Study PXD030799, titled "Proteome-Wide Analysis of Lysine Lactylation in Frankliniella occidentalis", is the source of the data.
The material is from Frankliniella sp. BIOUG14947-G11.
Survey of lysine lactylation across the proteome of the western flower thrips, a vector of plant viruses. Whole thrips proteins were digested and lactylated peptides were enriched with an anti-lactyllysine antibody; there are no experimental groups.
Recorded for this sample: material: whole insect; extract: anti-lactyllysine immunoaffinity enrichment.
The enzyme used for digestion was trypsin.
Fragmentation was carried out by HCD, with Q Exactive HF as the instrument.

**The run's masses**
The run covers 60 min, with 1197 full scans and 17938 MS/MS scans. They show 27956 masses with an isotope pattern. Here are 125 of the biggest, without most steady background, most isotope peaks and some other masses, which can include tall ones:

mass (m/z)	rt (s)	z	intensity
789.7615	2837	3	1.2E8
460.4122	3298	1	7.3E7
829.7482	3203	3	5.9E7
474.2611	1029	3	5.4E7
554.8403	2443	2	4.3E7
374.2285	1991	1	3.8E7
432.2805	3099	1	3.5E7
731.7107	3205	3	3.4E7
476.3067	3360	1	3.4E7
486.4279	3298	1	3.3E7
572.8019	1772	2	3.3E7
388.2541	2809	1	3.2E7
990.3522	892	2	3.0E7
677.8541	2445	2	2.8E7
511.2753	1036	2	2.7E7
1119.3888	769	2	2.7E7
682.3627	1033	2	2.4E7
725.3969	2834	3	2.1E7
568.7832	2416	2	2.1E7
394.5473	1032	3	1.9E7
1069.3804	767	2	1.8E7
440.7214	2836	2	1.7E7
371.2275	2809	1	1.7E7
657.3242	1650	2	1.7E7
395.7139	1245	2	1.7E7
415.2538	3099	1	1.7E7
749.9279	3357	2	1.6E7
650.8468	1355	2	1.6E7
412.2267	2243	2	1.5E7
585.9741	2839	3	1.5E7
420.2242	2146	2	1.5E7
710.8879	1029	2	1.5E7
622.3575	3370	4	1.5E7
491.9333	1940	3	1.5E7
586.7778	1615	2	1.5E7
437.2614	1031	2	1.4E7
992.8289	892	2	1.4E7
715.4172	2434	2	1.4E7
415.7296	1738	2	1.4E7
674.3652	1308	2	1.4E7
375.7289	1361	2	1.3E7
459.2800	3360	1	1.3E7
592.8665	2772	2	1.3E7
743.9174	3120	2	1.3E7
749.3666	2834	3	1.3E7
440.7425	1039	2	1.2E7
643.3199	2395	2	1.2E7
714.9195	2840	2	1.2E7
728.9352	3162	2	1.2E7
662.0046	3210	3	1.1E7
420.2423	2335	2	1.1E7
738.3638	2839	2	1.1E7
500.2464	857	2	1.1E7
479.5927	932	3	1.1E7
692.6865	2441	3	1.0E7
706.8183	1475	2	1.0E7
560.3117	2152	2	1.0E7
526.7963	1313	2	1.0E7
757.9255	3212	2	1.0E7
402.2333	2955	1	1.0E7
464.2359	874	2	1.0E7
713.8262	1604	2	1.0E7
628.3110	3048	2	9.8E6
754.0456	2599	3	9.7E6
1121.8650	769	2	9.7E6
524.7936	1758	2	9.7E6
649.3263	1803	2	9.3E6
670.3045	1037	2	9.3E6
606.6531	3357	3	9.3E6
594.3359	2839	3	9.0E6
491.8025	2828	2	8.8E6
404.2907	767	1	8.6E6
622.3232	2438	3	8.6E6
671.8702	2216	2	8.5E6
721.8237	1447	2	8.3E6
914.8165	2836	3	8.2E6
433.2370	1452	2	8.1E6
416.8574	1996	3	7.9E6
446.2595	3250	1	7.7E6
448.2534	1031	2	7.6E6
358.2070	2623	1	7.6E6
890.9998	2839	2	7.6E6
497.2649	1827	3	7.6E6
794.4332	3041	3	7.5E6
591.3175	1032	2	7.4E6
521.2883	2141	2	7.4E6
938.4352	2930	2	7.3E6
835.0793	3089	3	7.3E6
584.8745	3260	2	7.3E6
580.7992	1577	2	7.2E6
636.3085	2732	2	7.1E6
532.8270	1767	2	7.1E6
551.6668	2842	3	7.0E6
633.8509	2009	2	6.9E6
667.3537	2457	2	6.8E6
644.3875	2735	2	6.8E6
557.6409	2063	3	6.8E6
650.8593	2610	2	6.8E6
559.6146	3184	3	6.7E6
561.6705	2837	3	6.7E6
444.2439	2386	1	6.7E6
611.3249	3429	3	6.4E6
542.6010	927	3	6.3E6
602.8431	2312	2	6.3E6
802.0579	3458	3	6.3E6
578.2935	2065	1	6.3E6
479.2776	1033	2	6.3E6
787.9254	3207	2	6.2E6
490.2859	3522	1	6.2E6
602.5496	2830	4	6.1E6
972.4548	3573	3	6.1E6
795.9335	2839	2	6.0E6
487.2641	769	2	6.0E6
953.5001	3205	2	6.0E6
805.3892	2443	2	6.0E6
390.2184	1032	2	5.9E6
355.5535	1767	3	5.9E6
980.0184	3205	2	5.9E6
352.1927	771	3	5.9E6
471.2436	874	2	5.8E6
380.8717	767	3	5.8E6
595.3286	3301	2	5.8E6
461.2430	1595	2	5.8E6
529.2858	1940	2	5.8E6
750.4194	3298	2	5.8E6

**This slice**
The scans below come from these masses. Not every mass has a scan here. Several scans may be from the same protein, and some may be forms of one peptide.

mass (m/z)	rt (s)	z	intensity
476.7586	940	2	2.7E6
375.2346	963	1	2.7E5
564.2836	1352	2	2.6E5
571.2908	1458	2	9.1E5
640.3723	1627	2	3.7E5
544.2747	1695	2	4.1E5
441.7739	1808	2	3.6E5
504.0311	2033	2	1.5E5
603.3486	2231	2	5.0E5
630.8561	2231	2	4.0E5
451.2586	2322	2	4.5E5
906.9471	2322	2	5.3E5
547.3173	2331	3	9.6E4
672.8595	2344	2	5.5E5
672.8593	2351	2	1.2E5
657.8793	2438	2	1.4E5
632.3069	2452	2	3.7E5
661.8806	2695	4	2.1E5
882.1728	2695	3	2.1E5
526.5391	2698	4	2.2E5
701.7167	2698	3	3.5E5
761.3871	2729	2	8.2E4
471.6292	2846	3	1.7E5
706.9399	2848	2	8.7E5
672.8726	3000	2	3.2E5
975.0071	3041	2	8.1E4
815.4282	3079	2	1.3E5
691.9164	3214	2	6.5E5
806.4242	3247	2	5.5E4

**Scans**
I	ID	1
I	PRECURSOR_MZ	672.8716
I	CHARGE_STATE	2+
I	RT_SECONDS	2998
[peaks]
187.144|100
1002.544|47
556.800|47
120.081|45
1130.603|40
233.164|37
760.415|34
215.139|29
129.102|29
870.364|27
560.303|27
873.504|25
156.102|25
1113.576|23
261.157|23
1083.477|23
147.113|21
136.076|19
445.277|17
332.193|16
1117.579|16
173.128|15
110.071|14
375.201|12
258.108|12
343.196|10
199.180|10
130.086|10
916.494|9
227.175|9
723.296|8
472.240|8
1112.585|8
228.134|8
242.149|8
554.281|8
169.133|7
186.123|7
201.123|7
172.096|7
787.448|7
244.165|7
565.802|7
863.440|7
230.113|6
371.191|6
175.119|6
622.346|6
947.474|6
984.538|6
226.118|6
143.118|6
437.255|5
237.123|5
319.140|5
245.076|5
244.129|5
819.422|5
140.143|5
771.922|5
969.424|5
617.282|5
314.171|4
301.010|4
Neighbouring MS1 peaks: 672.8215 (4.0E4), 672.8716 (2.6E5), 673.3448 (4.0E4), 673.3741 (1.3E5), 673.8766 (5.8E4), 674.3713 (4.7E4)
Matches:
1. TLQELK[Lactyl]DLANK, probability 0.90
Protein: transketolase (LOC113216888, A0A6J1TID0, Frankliniella occidentalis)
Ion assignments:
y1-H2O 129.102
y1-NH3 130.086
y1 147.113
a2 187.144
b2 215.139
int(QE-CO) 230.113
int(LQ) 242.149
y2-NH3 244.129
int(QE) 258.108
y2 261.157
y3 332.193
b3 343.196
int(LQE) 371.191
y7(2+) 437.255
y4 445.277
b4 472.240
y9-H2O(2+) 556.800
y5 560.303
y9(2+) 565.802
y10(2+) 622.346
y6 760.415
y7 873.504
y8-H2O 984.538
y8 1002.544
y9-H2O 1112.585
y9-NH3 1113.576
y9 1130.603

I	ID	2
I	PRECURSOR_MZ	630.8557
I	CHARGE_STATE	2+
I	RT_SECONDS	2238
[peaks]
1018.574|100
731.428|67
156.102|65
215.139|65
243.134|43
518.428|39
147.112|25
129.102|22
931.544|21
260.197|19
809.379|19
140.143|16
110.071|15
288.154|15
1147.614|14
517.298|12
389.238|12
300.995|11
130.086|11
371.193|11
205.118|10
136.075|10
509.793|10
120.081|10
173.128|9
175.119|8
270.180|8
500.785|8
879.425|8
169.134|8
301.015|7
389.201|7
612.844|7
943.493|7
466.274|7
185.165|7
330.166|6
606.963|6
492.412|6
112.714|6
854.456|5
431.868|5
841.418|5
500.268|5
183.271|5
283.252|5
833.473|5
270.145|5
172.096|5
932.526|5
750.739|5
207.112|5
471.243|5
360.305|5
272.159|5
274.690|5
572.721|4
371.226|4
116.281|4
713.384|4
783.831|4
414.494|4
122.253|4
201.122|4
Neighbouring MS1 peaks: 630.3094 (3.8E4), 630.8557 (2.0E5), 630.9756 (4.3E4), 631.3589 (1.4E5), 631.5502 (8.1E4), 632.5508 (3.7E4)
Matches:
1. LESK[Lactyl]TLQELK, probability 0.90
Protein: transketolase (LOC113216888, A0A6J1TID0, Frankliniella occidentalis)
Ion assignments:
y1-H2O 129.102
y1-NH3 130.086
y1 147.112
a2 215.139
b2 243.134
y2 260.197
int(SK[Lactyl]-H2O) 270.145
int(SK[Lactyl]) 288.154
b3 330.166
int(LQE) 371.193
y3-H2O 371.226
int(SK[Lactyl]T) 389.201
y3 389.238
y7(2+) 466.274
y4-NH3 500.268
y8-H2O(2+) 500.785
y8(2+) 509.793
y4 517.298
y6 731.428
b7-H2O 854.456
y7 931.544
y8 1018.574
y9 1147.614

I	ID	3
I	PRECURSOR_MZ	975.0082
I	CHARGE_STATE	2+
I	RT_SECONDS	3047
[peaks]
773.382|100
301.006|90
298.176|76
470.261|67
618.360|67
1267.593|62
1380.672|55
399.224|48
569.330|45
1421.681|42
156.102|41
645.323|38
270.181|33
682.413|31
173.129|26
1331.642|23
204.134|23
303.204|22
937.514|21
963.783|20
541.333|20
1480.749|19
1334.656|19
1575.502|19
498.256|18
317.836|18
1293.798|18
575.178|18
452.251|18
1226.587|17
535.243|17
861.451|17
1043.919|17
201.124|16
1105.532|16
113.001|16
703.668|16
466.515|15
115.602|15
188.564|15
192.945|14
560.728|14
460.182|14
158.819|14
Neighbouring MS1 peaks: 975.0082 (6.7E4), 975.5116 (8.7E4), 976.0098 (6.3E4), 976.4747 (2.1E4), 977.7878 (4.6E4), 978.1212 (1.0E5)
Matches:
1. PK[Lactyl]TAVIYENNEPFAVGK, probability 0.90
Protein: transketolase (LOC113216888, A0A6J1TID0, Frankliniella occidentalis)
Ion assignments:
y2 204.134
a2 270.181
b2 298.176
y3 303.204
b3 399.224
b4-H2O 452.251
b4 470.261
a5 541.333
b5 569.330
y6 618.360
b6 682.413
y8 861.451
y11 1267.593
b11 1331.642
y12 1380.672

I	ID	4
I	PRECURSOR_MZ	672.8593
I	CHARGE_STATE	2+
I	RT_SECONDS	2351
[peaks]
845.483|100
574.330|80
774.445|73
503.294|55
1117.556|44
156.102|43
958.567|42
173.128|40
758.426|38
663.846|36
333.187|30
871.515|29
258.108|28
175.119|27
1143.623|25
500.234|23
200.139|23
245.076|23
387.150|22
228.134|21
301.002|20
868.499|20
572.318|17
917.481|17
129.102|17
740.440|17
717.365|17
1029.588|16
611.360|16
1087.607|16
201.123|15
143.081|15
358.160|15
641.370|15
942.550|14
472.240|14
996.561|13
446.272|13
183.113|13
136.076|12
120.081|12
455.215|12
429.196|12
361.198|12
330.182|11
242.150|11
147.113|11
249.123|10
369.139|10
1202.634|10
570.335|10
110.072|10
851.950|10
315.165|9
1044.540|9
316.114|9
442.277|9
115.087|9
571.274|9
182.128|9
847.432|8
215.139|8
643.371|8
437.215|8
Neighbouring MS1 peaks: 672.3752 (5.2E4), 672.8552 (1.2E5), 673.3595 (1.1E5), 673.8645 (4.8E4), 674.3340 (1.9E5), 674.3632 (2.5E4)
Matches:
1. AADELAK[Lactyl]AGISAR, probability 0.90
Protein: transketolase (LOC113216888, A0A6J1TID0, Frankliniella occidentalis)
Ion assignments:
a2 115.087
b2 143.081
int(IS-CO) 173.128
y1 175.119
int(IS-H2O) 183.113
int(IS) 201.123
int(AGI) 242.150
int(DE) 245.076
b3 258.108
int(ADE) 316.114
y3 333.187
int(DEL) 358.160
b4-H2O 369.139
b4 387.150
int(ADEL) 429.196
y4 446.272
a5 472.240
b5 500.234
y5 503.294
b6 571.274
y6 574.330
y7 774.445
y8 845.483
y9 958.567
y10 1087.607
y11 1202.634

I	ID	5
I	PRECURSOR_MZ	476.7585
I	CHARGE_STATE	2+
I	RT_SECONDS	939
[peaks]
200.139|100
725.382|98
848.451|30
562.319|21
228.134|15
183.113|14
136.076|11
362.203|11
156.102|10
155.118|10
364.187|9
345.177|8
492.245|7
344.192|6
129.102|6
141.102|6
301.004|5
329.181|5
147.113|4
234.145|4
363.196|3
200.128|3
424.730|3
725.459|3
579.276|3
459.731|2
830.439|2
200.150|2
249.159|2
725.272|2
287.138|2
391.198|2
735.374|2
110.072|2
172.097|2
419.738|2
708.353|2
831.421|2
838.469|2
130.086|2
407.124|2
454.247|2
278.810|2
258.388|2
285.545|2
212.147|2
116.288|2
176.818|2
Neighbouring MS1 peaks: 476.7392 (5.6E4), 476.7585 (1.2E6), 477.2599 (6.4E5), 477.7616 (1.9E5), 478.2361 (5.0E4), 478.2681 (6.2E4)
Matches:
1. NIYK[Lactyl]QSK, probability 0.90
Protein: Protein yellow-like (LOC113218104, A0A6J1TMQ6, Frankliniella occidentalis)
Ion assignments:
y1-H2O 129.102
y1-NH3 130.086
imm. Y 136.076
y1 147.113
a2 200.139
b2 228.134
y2 234.145
int(K[Lactyl]Q) 329.181
y3-H2O 344.192
y3-NH3 345.177
y3 362.203
y5(2+) 363.196
int(YK[Lactyl]) 364.187
b3 391.198
y6(2+) 419.738
int(YK[Lactyl]Q) 492.245
y4 562.319
int(YK[Lactyl]QS) 579.276
y5-NH3 708.353
y5 725.382
y6 838.469

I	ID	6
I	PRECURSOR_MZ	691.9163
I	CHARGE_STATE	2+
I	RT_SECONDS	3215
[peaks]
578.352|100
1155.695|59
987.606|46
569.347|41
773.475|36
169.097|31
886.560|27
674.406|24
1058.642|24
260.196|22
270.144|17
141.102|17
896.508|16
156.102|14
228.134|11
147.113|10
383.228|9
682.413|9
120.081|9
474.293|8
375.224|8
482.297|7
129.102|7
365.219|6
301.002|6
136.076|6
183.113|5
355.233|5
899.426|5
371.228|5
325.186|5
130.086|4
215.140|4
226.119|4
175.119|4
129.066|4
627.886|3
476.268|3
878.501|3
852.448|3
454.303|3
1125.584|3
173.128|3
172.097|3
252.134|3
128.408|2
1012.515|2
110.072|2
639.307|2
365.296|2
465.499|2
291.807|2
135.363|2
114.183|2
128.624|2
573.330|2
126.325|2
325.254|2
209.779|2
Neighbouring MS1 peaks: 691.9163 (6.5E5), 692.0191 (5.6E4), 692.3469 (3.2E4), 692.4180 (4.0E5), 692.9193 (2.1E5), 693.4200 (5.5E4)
Matches:
1. AGVPATLVK[Lactyl]VDLK, probability 0.90
Protein: Protein yellow-like (LOC113218104, A0A6J1TMQ6, Frankliniella occidentalis)
Ion assignments:
b2 129.066
y1-H2O 129.102
y1-NH3 130.086
int(PA-CO) 141.102
y1 147.113
int(PA) 169.097
int(TL) 215.140
b3 228.134
int(PAT-H2O) 252.134
y2 260.196
int(PAT) 270.144
b4 325.186
y3 375.224
int(PATL) 383.228
y4 474.293
int(PATLV) 482.297
y10-H2O(2+) 569.347
y10(2+) 578.352
y11(2+) 627.886
y5 674.406
int(PATLVK[Lactyl]) 682.413
y6 773.475
y7 886.560
y8 987.606
y9 1058.642
y10 1155.695

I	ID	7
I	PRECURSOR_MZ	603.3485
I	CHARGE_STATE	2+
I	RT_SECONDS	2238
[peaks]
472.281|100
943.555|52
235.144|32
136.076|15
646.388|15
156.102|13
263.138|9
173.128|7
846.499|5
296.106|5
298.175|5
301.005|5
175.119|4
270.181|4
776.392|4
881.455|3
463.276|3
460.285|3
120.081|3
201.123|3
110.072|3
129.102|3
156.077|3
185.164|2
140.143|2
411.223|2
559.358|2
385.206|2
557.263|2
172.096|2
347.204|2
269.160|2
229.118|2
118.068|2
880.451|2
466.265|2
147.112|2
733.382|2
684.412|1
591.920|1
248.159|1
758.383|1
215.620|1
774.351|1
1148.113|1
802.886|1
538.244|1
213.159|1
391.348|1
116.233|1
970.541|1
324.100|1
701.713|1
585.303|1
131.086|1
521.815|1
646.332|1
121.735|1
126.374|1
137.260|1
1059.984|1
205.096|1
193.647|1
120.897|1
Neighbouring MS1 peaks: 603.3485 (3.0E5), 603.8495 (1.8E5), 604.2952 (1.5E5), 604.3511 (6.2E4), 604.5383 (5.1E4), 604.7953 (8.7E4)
Matches:
1. YVPK[Lactyl]SVIATR, probability 0.90
Protein: Protein yellow-like (LOC113218104, A0A6J1TMQ6, Frankliniella occidentalis)
Ion assignments:
imm. Y 136.076
y1 175.119
int(VI-CO) 185.164
int(VI) 213.159
a2 235.144
b2 263.138
int(PK[Lactyl]-CO) 270.181
int(PK[Lactyl]) 298.175
y3 347.204
int(PK[Lactyl]S) 385.206
y4 460.285
y8-H2O(2+) 463.276
y8(2+) 472.281
y9(2+) 521.815
y5 559.358
y6 646.388
y7 846.499
y8 943.555

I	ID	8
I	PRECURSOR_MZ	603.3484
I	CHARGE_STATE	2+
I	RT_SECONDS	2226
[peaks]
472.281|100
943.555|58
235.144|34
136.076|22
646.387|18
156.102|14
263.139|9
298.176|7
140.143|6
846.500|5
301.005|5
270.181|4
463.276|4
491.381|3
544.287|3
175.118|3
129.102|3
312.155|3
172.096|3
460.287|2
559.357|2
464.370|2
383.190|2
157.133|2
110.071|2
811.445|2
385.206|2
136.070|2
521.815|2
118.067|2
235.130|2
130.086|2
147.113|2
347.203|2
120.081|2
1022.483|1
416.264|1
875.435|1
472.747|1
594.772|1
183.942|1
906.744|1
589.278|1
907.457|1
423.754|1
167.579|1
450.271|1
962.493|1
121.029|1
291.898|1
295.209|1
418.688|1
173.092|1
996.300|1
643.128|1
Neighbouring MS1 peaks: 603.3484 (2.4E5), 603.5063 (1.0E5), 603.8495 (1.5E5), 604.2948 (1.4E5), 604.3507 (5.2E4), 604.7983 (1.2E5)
Same precursor as scan 7 and at about the same time. Recurring here: scan 7's y3, y4, y5, y6, y7, y8, y8(2+) and y9(2+).
Matches:
1. YVPK[Lactyl]SVIATR, probability 0.90
Protein: Protein yellow-like (LOC113218104, A0A6J1TMQ6, Frankliniella occidentalis)
Ion assignments:
imm. Y 136.076
int(AT) 173.092
y1 175.118
a2 235.144
b2 263.139
int(PK[Lactyl]-CO) 270.181
int(PK[Lactyl]) 298.176
y3 347.203
int(PK[Lactyl]S) 385.206
y7(2+) 423.754
y4 460.287
y8-H2O(2+) 463.276
y8(2+) 472.281
y9(2+) 521.815
y5 559.357
y6 646.387
y7 846.500
y8 943.555

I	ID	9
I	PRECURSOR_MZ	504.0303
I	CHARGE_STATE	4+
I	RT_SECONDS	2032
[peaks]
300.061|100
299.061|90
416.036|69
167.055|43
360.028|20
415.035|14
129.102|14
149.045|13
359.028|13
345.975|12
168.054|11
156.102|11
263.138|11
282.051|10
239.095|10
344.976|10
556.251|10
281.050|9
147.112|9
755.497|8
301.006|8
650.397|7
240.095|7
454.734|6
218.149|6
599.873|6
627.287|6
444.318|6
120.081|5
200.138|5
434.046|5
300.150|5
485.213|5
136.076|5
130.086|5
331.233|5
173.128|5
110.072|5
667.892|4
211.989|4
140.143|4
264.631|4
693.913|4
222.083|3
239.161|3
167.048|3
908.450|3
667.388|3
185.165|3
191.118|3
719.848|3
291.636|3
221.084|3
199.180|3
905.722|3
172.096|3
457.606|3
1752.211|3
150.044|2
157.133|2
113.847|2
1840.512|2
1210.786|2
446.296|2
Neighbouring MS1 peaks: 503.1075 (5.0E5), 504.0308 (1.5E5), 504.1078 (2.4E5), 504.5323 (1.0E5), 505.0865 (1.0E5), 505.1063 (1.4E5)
Matches:
1. AFHEAASTK[Lactyl]DKPTILLAK, probability 0.25
2. AFHEAASTKDK[Lactyl]PTILLAK, probability 0.10
Too few site-determining ions to place the modification firmly.
Protein: transketolase (LOC113216888, A0A6J1TID0, Frankliniella occidentalis), if the peptide is right
Ion assignments, assuming the first:
imm. H 110.072
imm. F 120.081
y1-H2O 129.102
y1-NH3 130.086
y1 147.112
a2 191.118
y2-H2O 200.138
y2 218.149
y3 331.233
y4 444.318
b4 485.213
b5 556.251
y10(2+) 599.873
b6 627.287
y11(2+) 650.397
y12(2+) 693.913
b13-H2O(2+) 719.848
y7 755.497

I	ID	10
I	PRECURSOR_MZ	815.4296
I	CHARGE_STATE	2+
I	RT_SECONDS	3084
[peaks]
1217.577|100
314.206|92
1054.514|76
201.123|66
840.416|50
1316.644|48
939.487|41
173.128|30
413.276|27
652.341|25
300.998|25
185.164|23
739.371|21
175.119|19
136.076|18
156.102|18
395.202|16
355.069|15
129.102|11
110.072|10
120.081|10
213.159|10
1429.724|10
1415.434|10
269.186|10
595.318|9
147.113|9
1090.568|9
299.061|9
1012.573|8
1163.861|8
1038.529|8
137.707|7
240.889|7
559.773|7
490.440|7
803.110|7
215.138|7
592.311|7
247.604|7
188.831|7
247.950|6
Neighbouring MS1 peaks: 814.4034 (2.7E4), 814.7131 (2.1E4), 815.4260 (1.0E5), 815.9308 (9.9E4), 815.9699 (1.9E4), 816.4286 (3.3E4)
Matches:
1. SIIVYDVTSGK[Lactyl]GYR, probability 0.90
Protein: Protein yellow-like (LOC113218104, A0A6J1TMQ6, Frankliniella occidentalis)
Ion assignments:
imm. Y 136.076
a2 173.128
y1 175.119
int(IV-CO) 185.164
b2 201.123
int(IV) 213.159
b3 314.206
y3 395.202
b4 413.276
y4 595.318
y5 652.341
y6 739.371
y7 840.416
y8 939.487
y9 1054.514
y10 1217.577
y11 1316.644
y12 1429.724

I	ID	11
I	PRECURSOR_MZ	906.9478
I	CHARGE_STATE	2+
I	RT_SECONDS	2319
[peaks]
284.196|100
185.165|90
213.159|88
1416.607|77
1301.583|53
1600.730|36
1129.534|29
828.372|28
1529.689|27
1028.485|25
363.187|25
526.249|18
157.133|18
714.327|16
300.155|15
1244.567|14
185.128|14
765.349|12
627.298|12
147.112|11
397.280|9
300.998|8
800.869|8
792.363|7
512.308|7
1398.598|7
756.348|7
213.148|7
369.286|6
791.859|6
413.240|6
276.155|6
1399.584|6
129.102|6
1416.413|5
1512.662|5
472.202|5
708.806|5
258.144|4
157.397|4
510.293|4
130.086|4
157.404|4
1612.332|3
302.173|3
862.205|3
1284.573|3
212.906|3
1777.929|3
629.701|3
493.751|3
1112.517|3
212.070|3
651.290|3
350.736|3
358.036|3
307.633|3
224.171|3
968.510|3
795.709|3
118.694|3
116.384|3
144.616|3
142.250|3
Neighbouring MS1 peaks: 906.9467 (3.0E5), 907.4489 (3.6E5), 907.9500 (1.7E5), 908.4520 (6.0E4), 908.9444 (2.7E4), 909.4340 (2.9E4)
Matches:
1. VIALDGDTK[Lactyl]NSTYSEK, probability 0.90
Protein: transketolase (LOC113216888, A0A6J1TID0, Frankliniella occidentalis)
Ion assignments:
y1-H2O 129.102
y1-NH3 130.086
y1 147.112
int(IA-CO) 157.133
int(IA) 185.128
a2 185.165
b2 213.159
y2-H2O 258.144
y2 276.155
b3 284.196
int(ALD) 300.155
y3 363.187
a4 369.286
b4 397.280
int(IALD) 413.240
b5 512.308
y4 526.249
y5 627.298
y11(2+) 651.290
y12(2+) 708.806
y6 714.327
y13-H2O(2+) 756.348
y13(2+) 765.349
y14-H2O(2+) 791.859
y14-H2O(2+) 13C 792.363
y14(2+) 800.869
y7 828.372
y8 1028.485
y9-NH3 1112.517
y9 1129.534
y10 1244.567
y11 1301.583
y12-H2O 1398.598
y12-NH3 1399.584
y12 1416.607
y13-NH3 1512.662
y13 1529.689
y14 1600.730

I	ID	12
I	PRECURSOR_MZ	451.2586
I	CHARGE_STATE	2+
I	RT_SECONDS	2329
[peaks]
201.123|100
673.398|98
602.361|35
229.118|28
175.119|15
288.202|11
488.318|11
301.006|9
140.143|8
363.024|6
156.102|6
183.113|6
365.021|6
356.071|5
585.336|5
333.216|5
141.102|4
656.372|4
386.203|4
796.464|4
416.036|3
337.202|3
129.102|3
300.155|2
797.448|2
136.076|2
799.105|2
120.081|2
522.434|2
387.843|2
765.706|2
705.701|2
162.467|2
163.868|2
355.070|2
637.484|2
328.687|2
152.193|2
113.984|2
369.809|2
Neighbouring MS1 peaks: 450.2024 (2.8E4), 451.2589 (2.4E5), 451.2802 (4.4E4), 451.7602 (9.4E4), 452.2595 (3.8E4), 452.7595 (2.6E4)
Matches:
1. DLANK[Lactyl]LR, probability 0.75
Protein: transketolase (LOC113216888, A0A6J1TID0, Frankliniella occidentalis), if the peptide is right
Ion assignments:
y1 175.119
a2 201.123
b2 229.118
y2 288.202
b3 300.155
y5-NH3(2+) 328.687
y5(2+) 337.202
int(ANK[Lactyl]) 386.203
y3 488.318
y4-NH3 585.336
y4 602.361
y5-NH3 656.372
y5 673.398

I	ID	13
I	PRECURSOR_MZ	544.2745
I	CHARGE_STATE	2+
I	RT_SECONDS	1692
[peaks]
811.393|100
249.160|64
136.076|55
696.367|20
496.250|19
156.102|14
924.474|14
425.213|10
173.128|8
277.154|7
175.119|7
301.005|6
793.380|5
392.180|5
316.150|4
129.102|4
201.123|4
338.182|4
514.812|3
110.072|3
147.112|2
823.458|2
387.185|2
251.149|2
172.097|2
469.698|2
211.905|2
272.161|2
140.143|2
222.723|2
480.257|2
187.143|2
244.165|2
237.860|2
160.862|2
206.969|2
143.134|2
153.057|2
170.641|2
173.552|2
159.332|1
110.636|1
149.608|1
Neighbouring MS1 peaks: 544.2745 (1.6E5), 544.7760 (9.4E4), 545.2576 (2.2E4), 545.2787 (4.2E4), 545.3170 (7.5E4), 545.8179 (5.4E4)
Matches:
1. YIDK[Lactyl]ASYR, probability 0.90
Protein: transketolase (LOC113216888, A0A6J1TID0, Frankliniella occidentalis)
Ion assignments:
imm. Y 136.076
y1 175.119
int(K[Lactyl]A-CO) 244.165
a2 249.160
int(K[Lactyl]A) 272.161
b2 277.154
int(DK[Lactyl]) 316.150
y2 338.182
int(DK[Lactyl]A) 387.185
b3 392.180
y3 425.213
y4 496.250
y5 696.367
y6-H2O 793.380
y6 811.393
y7 924.474

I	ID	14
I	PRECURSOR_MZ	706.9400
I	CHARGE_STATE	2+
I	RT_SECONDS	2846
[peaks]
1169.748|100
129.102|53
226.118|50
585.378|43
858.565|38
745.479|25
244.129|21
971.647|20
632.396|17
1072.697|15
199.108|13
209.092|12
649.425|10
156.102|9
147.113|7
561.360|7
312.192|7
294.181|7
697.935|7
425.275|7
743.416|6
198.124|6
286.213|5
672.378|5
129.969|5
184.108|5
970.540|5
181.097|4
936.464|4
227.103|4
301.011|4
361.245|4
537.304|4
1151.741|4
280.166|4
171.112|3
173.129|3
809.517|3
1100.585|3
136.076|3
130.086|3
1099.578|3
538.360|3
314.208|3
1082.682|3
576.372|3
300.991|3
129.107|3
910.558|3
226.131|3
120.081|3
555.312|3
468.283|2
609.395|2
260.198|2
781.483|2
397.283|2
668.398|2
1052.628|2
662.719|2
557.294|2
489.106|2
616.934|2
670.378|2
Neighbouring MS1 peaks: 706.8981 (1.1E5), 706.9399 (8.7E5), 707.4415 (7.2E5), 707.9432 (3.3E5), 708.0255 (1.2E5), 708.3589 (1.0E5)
Matches:
1. DKPTILLAK[Lactyl]TLK, probability 0.90
Protein: transketolase (LOC113216888, A0A6J1TID0, Frankliniella occidentalis)
Ion assignments:
y1-H2O 129.102
y1-NH3 130.086
y1 147.113
int(PT-CO) 171.112
int(PT-H2O) 181.097
int(PT) 199.108
b2-H2O 226.118
b2-NH3 227.103
b2 244.129
y2 260.198
int(PTI-H2O) 294.181
int(PTI) 312.192
y3 361.245
int(PTIL) 425.275
b5-H2O 537.304
int(PTILL) 538.360
b5 555.312
y4 561.360
y10-H2O(2+) 576.372
y10(2+) 585.378
int(PTILLA) 609.395
y5 632.396
y11(2+) 649.425
b6 668.398
p-H2O(2+) 697.935
y6 745.479
b7 781.483
y7 858.565
y8 971.647
b9 1052.628
y9 1072.697
y10-H2O 1151.741
y10 1169.748

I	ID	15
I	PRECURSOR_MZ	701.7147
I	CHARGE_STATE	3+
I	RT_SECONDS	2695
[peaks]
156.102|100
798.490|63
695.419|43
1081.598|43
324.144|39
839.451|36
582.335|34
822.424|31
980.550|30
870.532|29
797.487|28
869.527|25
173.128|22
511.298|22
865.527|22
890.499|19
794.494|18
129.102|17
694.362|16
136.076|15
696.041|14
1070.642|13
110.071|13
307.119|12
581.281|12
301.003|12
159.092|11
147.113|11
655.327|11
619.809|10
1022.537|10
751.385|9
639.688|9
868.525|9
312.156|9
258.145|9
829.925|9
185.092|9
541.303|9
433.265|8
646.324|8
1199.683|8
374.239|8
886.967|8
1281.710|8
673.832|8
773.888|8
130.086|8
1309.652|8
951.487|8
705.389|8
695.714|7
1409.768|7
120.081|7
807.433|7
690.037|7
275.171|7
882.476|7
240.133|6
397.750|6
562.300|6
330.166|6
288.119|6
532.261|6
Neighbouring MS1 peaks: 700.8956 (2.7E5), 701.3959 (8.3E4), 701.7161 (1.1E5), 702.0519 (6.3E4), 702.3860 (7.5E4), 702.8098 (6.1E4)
Matches:
1. WHGTVLGAK[Lactyl]TDAVIAHVQK, probability 0.90
Protein: transketolase (LOC113216888, A0A6J1TID0, Frankliniella occidentalis)
Ion assignments:
imm. H 110.071
y1-H2O 129.102
y1-NH3 130.086
y1 147.113
imm. W 159.092
y2-NH3 258.145
y2 275.171
int(TDA) 288.119
b2 324.144
y3 374.239
y7(2+) 397.750
y8(2+) 433.265
y4 511.298
y10(2+) 541.303
b10(2+) 562.300
b5 581.281
y5 582.335
b11(2+) 619.809
y18(3+) 639.688
b12-H2O(2+) 646.324
b12(2+) 655.327
b6 694.362
y6 695.419
p-H2O(3+) 695.714
p-NH3(3+) 696.041
y13(2+) 705.389
b7 751.385
y7 794.494
b8 822.424
y8 865.527
y17(2+) 890.499
y9 980.550
b9 1022.537
y10 1081.598
y11 1281.710
b12 1309.652
y13 1409.768

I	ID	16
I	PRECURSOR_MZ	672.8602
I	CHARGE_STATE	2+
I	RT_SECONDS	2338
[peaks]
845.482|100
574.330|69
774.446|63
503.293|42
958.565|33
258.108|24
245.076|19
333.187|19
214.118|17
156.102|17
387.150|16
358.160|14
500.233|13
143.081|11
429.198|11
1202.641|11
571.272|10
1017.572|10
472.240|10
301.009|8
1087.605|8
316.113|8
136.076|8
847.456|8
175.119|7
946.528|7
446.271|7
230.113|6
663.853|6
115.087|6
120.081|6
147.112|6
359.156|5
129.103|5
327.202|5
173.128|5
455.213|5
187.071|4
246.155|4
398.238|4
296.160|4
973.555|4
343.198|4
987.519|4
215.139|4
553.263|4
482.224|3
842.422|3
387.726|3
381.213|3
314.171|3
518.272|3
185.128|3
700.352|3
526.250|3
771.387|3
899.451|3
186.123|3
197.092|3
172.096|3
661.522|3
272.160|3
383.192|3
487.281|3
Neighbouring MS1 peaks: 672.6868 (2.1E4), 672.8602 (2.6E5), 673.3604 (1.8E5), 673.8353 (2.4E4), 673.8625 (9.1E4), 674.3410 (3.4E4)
Same precursor as scan 4 and at about the same time. Recurring here: scan 4's y4, y5, y6, y7, y8, y9, y10 and y11.
Matches:
1. AADELAK[Lactyl]AGISAR, probability 0.90
Protein: transketolase (LOC113216888, A0A6J1TID0, Frankliniella occidentalis)
Ion assignments:
a2 115.087
b2 143.081
y1 175.119
int(LA) 185.128
int(AD) 187.071
a3 230.113
int(DE) 245.076
y2 246.155
b3 258.108
int(AK[Lactyl]) 272.160
int(ELA-H2O) 296.160
int(ELA) 314.171
int(ADE) 316.113
y3 333.187
int(AK[Lactyl]A) 343.198
int(DEL) 358.160
a4 359.156
b4 387.150
y7(2+) 387.726
int(ADEL) 429.198
y4 446.271
a5 472.240
b5-H2O 482.224
b5 500.233
y5 503.293
b6-H2O 553.263
b6 571.272
y6 574.330
p-H2O(2+) 663.853
b7 771.387
y7 774.446
b8 842.422
y8 845.482
b9 899.451
y9 958.565
y10 1087.605
y11 1202.641

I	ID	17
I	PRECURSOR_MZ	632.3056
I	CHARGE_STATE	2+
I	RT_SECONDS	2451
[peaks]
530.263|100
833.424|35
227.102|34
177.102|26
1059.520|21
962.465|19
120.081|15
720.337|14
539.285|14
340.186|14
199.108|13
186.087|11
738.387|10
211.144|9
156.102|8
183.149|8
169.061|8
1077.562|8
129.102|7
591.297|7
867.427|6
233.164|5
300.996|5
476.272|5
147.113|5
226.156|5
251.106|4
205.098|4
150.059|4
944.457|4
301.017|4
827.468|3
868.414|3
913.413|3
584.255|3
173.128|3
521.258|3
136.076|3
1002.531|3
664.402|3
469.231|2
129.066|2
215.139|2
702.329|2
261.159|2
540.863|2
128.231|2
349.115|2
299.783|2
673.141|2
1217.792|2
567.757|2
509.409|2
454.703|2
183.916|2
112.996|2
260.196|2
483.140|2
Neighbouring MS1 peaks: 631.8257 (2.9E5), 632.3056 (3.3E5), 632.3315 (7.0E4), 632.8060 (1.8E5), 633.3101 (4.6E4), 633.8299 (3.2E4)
Matches:
1. GFPEIEDK[Lactyl]EK, probability 0.90
Protein: transketolase (LOC113216888, A0A6J1TID0, Frankliniella occidentalis)
Ion assignments:
imm. F 120.081
y1-H2O 129.102
y1 147.113
a2 177.102
int(PE-CO) 199.108
b2 205.098
int(PE) 227.102
int(PEI) 340.186
int(PEIE) 469.231
y3 476.272
y8-H2O(2+) 521.258
y8(2+) 530.263
int(PEIED) 584.255
y4 591.297
y5-H2O 702.329
y5 720.337
y6 833.424
y7-H2O 944.457
y7 962.465
y8 1059.520

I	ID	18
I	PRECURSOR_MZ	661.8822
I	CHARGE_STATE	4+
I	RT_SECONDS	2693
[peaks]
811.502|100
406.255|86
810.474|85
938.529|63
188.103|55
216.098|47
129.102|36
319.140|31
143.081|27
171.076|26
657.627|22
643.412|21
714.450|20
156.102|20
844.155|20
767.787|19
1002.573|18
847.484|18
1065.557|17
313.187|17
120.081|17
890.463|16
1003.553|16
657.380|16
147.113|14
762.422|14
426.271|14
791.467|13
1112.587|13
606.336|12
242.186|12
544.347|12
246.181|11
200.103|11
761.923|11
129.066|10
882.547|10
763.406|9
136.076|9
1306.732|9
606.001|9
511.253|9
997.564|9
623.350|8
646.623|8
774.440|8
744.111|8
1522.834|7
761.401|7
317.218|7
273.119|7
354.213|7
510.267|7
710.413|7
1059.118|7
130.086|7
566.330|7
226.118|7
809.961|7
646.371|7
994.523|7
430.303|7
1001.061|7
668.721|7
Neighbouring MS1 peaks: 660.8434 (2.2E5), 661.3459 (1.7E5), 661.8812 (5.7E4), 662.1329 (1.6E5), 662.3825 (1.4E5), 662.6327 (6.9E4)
Matches:
1. NTGAALLKPQKPLK[Lactyl]DDAPAVNLAVK, probability 0.75
Protein: transketolase (LOC113216888, A0A6J1TID0, Frankliniella occidentalis), if the peptide is right
Ion assignments:
int(GA) 129.066
y1-H2O 129.102
y1-NH3 130.086
int(AA) 143.081
y1 147.113
a2 188.103
int(GAA) 200.103
b2 216.098
int(PQ) 226.118
int(LK) 242.186
y2 246.181
b3 273.119
int(GAAL) 313.187
y3 317.218
int(KPQ) 354.213
y8(2+) 406.255
y4 430.303
b6-H2O 510.267
b6-NH3 511.253
y5 544.347
int(PAVNLA) 566.330
b7-H2O 623.350
y6 643.412
p-H2O(4+) 657.380
p-NH3(4+) 657.627
y18(3+) 668.721
y7 714.450
y20(3+) 744.111
y14(2+) 761.923
y14(2+) 13C 762.422
y21(3+) 767.787
y22(3+) 791.467
y23(3+) 810.474
y8 811.502
y24(3+) 844.155
y9 882.547
y17(2+) 938.529
y10 997.564
y18(2+) 1002.573
y19(2+) 1059.118
y11 1112.587
y14 1522.834

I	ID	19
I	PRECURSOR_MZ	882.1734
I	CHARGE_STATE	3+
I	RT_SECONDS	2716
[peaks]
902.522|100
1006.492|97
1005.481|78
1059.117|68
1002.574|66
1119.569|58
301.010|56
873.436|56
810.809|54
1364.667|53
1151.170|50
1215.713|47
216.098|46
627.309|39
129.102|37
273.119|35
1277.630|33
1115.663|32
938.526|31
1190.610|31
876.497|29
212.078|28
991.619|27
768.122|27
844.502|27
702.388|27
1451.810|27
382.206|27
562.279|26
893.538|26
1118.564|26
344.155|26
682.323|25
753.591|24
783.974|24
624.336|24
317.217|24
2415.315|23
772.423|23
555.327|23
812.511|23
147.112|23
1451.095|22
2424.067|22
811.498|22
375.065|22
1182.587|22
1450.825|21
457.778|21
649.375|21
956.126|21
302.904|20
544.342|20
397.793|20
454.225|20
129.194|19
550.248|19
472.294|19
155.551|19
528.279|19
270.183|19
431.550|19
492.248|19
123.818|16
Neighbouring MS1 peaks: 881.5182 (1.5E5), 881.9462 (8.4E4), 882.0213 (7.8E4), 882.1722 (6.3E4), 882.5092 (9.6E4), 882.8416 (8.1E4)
Matches:
1. NTGAALLK[Lactyl]PQKPLKDDAPAVNLAVK, probability 0.85
Protein: transketolase (LOC113216888, A0A6J1TID0, Frankliniella occidentalis)
Ion assignments:
y1-H2O 129.102
y1 147.112
b2 216.098
b3 273.119
y3 317.217
b4 344.155
int(PAVN) 382.206
b6 528.279
y5 544.342
b7-NH3 624.336
y8 811.498
p-NH3(3+) 876.497
y17(2+) 902.522
b9 938.526
y18(2+) 1002.574
y19(2+) 1059.117
y20(2+) 1115.663
y21(2+) 1151.170
y14 1450.825

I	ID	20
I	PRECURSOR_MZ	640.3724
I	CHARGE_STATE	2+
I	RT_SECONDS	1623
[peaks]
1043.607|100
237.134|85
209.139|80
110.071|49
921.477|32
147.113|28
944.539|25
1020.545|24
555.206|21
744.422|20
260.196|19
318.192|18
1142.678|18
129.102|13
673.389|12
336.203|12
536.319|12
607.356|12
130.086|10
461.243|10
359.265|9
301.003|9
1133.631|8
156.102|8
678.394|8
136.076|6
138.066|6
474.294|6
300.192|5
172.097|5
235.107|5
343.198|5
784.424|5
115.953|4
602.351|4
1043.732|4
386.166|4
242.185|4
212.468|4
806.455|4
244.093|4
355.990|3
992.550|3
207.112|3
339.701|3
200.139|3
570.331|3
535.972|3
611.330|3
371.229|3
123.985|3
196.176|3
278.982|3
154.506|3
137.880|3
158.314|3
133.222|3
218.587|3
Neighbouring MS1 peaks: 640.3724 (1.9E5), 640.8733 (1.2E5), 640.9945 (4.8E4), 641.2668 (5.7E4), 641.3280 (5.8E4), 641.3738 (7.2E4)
Matches:
1. HVVK[Lactyl]AAQDVLK, probability 0.90
Protein: transketolase (LOC113216888, A0A6J1TID0, Frankliniella occidentalis)
Ion assignments:
imm. H 110.071
y1-H2O 129.102
y1-NH3 130.086
y1 147.113
a2 209.139
b2 237.134
y2-H2O 242.185
int(QD) 244.093
y2 260.196
int(VK[Lactyl]) 300.192
b3-H2O 318.192
b3 336.203
b6(2+) 339.701
int(K[Lactyl]AA) 343.198
y3 359.265
int(VK[Lactyl]A) 371.229
int(AAQD) 386.166
b8(2+) 461.243
y4 474.294
b4 536.319
y5 602.351
b5 607.356
y6 673.389
b6 678.394
y7 744.422
b7 806.455
b8 921.477
y8 944.539
a9 992.550
b9 1020.545
y9 1043.607
b10 1133.631
y10 1142.678

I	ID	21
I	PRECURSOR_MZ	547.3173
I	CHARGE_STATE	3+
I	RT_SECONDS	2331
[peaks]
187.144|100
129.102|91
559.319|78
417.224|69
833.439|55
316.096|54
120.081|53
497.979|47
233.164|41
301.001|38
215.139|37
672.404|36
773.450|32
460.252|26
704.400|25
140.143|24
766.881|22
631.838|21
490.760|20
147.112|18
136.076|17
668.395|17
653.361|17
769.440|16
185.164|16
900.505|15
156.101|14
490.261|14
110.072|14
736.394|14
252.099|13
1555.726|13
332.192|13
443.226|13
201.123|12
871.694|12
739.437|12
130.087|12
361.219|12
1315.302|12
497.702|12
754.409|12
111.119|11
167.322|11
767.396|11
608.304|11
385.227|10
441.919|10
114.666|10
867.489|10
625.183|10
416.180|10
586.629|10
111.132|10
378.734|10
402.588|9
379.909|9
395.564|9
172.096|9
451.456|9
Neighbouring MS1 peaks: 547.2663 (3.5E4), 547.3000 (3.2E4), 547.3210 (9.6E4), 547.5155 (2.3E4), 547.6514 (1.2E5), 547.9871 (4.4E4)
Matches:
1. TIKPLDAQTIVQNAK, probability 0.99
Protein: transketolase (LOC113216888, A0A6J1TID0, Frankliniella occidentalis)
Ion assignments:
y1-H2O 129.102
y1-NH3 130.087
y1 147.112
a2 187.144
y2-NH3 201.123
b2 215.139
y3 332.192
b7-H2O(2+) 361.219
int(DAQT) 416.180
y4-NH3 443.226
y4 460.252
y5 559.319
b6 668.395
y6 672.404
y13-H2O(2+) 704.400
b7 739.437
y7 773.450
b8 867.489

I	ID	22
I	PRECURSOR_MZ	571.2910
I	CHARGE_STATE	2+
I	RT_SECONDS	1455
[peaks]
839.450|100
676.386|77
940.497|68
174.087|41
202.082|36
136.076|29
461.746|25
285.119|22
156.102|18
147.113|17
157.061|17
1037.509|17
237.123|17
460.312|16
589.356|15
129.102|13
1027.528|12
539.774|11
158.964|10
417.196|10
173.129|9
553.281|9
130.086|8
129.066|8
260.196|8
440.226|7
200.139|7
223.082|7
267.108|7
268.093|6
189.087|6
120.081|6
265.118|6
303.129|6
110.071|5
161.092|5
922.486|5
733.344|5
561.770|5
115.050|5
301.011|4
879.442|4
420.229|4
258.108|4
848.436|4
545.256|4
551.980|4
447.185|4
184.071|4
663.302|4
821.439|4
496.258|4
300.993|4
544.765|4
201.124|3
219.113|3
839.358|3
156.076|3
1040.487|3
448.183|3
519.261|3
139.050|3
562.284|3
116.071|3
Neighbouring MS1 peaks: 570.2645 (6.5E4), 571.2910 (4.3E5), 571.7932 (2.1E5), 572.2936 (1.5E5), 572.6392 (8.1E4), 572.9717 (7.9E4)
Matches:
1. NSTYSEK[Lactyl]LK, probability 0.90
Protein: transketolase (LOC113216888, A0A6J1TID0, Frankliniella occidentalis)
Ion assignments:
y1-H2O 129.102
y1-NH3 130.086
imm. Y 136.076
y1 147.113
int(ST-CO) 161.092
a2 174.087
b2-H2O 184.071
int(ST) 189.087
b2 202.082
int(TY-CO) 237.123
y2 260.196
int(TY) 265.118
b3-H2O 285.119
b3 303.129
int(SEK[Lactyl]) 417.196
y6(2+) 420.229
b4-H2O 448.183
y3 460.312
y7-H2O(2+) 461.746
p-H2O(2+) 562.284
y4 589.356
y5 676.386
y6-H2O 821.439
y6 839.450
y7-H2O 922.486
y7 940.497
y8 1027.528

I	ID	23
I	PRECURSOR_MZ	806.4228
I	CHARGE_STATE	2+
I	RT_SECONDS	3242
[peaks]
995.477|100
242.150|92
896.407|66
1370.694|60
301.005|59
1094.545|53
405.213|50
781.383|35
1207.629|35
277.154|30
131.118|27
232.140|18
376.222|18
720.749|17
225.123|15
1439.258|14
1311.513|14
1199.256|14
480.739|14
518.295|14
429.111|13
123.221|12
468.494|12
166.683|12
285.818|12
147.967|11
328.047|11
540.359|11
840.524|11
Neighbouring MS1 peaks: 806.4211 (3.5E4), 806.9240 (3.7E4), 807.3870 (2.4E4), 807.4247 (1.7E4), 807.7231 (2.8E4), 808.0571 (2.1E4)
Matches:
1. LQYLVVDYAK[Lactyl]DGR, probability 0.90
Protein: Protein yellow-like (LOC113218104, A0A6J1TMQ6, Frankliniella occidentalis)
Ion assignments:
b2-NH3 225.123
y2 232.140
b2 242.150
int(YL) 277.154
int(YLV) 376.222
b3 405.213
b4 518.295
y6 781.383
y7 896.407
y8 995.477
y9 1094.545
y10 1207.629
y11 1370.694

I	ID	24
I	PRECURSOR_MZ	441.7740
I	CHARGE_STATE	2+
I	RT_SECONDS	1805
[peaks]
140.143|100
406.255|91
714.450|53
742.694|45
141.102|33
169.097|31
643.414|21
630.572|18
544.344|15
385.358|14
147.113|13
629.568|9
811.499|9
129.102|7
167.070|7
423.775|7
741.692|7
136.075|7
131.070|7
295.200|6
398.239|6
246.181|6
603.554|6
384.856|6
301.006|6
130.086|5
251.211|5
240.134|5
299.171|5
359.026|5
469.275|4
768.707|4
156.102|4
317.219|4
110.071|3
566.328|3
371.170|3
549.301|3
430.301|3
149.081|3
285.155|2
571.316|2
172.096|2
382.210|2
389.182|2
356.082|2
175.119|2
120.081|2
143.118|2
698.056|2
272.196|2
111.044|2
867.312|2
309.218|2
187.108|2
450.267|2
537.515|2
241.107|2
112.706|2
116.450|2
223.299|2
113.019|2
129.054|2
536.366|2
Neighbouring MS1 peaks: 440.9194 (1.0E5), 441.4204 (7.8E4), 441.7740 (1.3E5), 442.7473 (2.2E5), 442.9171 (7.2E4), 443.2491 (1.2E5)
Against scan 19, the neutral mass is about 1761.96 Da lighter. Recurring here: that scan's y1, y3, y5 and y8.
Matches:
1. APAVNLAVK, probability 0.99
Protein: transketolase (LOC113216888, A0A6J1TID0, Frankliniella occidentalis)
Ion assignments:
y1-H2O 129.102
y1-NH3 130.086
a2 141.102
y1 147.113
b2 169.097
b3 240.134
y2 246.181
int(AVN) 285.155
int(NLA) 299.171
y3 317.219
int(PAVN) 382.210
int(AVNL) 398.239
y8(2+) 406.255
y4 430.301
y5 544.344
b6-NH3 549.301
b6 566.328
y6 643.414
y7 714.450
y8 811.499

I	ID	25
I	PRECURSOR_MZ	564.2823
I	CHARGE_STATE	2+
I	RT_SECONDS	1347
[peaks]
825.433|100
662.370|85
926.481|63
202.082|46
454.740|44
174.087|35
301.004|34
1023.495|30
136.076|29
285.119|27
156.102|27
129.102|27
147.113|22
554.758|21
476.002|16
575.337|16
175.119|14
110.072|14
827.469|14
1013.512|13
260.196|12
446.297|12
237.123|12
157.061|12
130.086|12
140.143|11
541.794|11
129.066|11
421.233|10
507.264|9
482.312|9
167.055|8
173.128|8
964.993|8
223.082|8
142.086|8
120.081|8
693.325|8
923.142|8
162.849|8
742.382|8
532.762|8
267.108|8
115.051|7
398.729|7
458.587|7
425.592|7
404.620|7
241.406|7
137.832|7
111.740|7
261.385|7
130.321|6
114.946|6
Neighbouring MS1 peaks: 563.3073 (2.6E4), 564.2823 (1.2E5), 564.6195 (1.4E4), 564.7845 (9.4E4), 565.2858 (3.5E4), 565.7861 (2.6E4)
Against scan 22, this peptide measures about 14.02 Da lighter. Shared peaks include scan 22's b2, y1 and y2. Shifted by that mass: scan 22's y3 to 446.297, y4 to 575.337, y5 to 662.370, y6 to 825.433, y7 to 926.481.
Matches:
1. NSTYSEK[Carboxymethyl]LK, probability 0.75
Protein: transketolase (LOC113216888, A0A6J1TID0, Frankliniella occidentalis), if the peptide is right
Ion assignments:
y1-H2O 129.102
y1-NH3 130.086
imm. Y 136.076
y1 147.113
a2 174.087
b2 202.082
y2 260.196
b3-H2O 285.119
y3 446.297
y7-H2O(2+) 454.740
y8(2+) 507.264
y4 575.337
y5 662.370
y6 825.433
y7 926.481
y8 1013.512

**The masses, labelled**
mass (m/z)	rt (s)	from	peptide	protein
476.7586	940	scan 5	NIYK[Lactyl]QSK	Protein yellow-like (A0A6J1TMQ6)
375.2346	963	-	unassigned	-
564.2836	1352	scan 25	NSTYSEK[Carboxymethyl]LK (uncertain)	transketolase (A0A6J1TID0), if the peptide is right
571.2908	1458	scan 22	NSTYSEK[Lactyl]LK	transketolase (A0A6J1TID0)
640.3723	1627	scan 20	HVVK[Lactyl]AAQDVLK	transketolase (A0A6J1TID0)
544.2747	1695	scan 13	YIDK[Lactyl]ASYR	transketolase (A0A6J1TID0)
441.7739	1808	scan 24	APAVNLAVK	transketolase (A0A6J1TID0)
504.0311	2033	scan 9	AFHEAASTK[Lactyl]DKPTILLAK (only a guess)	transketolase (A0A6J1TID0), if the peptide is right
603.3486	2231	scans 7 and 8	YVPK[Lactyl]SVIATR	Protein yellow-like (A0A6J1TMQ6)
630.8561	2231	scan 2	LESK[Lactyl]TLQELK	transketolase (A0A6J1TID0)
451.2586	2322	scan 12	DLANK[Lactyl]LR (uncertain)	transketolase (A0A6J1TID0), if the peptide is right
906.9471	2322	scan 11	VIALDGDTK[Lactyl]NSTYSEK	transketolase (A0A6J1TID0)
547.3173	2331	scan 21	TIKPLDAQTIVQNAK	transketolase (A0A6J1TID0)
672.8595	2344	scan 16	AADELAK[Lactyl]AGISAR	transketolase (A0A6J1TID0)
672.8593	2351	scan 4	AADELAK[Lactyl]AGISAR	transketolase (A0A6J1TID0)
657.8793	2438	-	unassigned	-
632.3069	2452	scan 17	GFPEIEDK[Lactyl]EK	transketolase (A0A6J1TID0)
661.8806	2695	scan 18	NTGAALLKPQKPLK[Lactyl]DDAPAVNLAVK (uncertain)	transketolase (A0A6J1TID0), if the peptide is right
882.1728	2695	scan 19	NTGAALLK[Lactyl]PQKPLKDDAPAVNLAVK	transketolase (A0A6J1TID0)
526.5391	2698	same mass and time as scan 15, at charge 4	WHGTVLGAK[Lactyl]TDAVIAHVQK	transketolase (A0A6J1TID0)
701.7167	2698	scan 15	WHGTVLGAK[Lactyl]TDAVIAHVQK	transketolase (A0A6J1TID0)
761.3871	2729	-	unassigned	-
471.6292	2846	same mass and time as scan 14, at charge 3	DKPTILLAK[Lactyl]TLK	transketolase (A0A6J1TID0)
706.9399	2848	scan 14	DKPTILLAK[Lactyl]TLK	transketolase (A0A6J1TID0)
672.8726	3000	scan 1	TLQELK[Lactyl]DLANK	transketolase (A0A6J1TID0)
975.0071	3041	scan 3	PK[Lactyl]TAVIYENNEPFAVGK	transketolase (A0A6J1TID0)
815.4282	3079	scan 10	SIIVYDVTSGK[Lactyl]GYR	Protein yellow-like (A0A6J1TMQ6)
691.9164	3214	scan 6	AGVPATLVK[Lactyl]VDLK	Protein yellow-like (A0A6J1TMQ6)
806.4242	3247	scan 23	LQYLVVDYAK[Lactyl]DGR	Protein yellow-like (A0A6J1TMQ6)

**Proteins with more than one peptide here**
- Scans 1, 2, 3, 4, 11, 13, 14, 15, 16, 17, 19, 20, 21, 22 and 24: 14 peptides of transketolase (LOC113216888, A0A6J1TID0, Frankliniella occidentalis). These scans cover residues 7-21, 141-148, 236-247, 250-278, 282-306, 339-356, 479-495, 522-534, 540-554 and 615-625 of its 626 residues. Scans 9, 12, 18 and 25 may belong here too.
- Scans 5, 6, 7, 8, 10 and 23: 5 peptides of Protein yellow-like (LOC113218104, A0A6J1TMQ6, Frankliniella occidentalis). These scans cover residues 80-86, 88-97, 114-126, 213-225 and 237-250 of its 408 residues.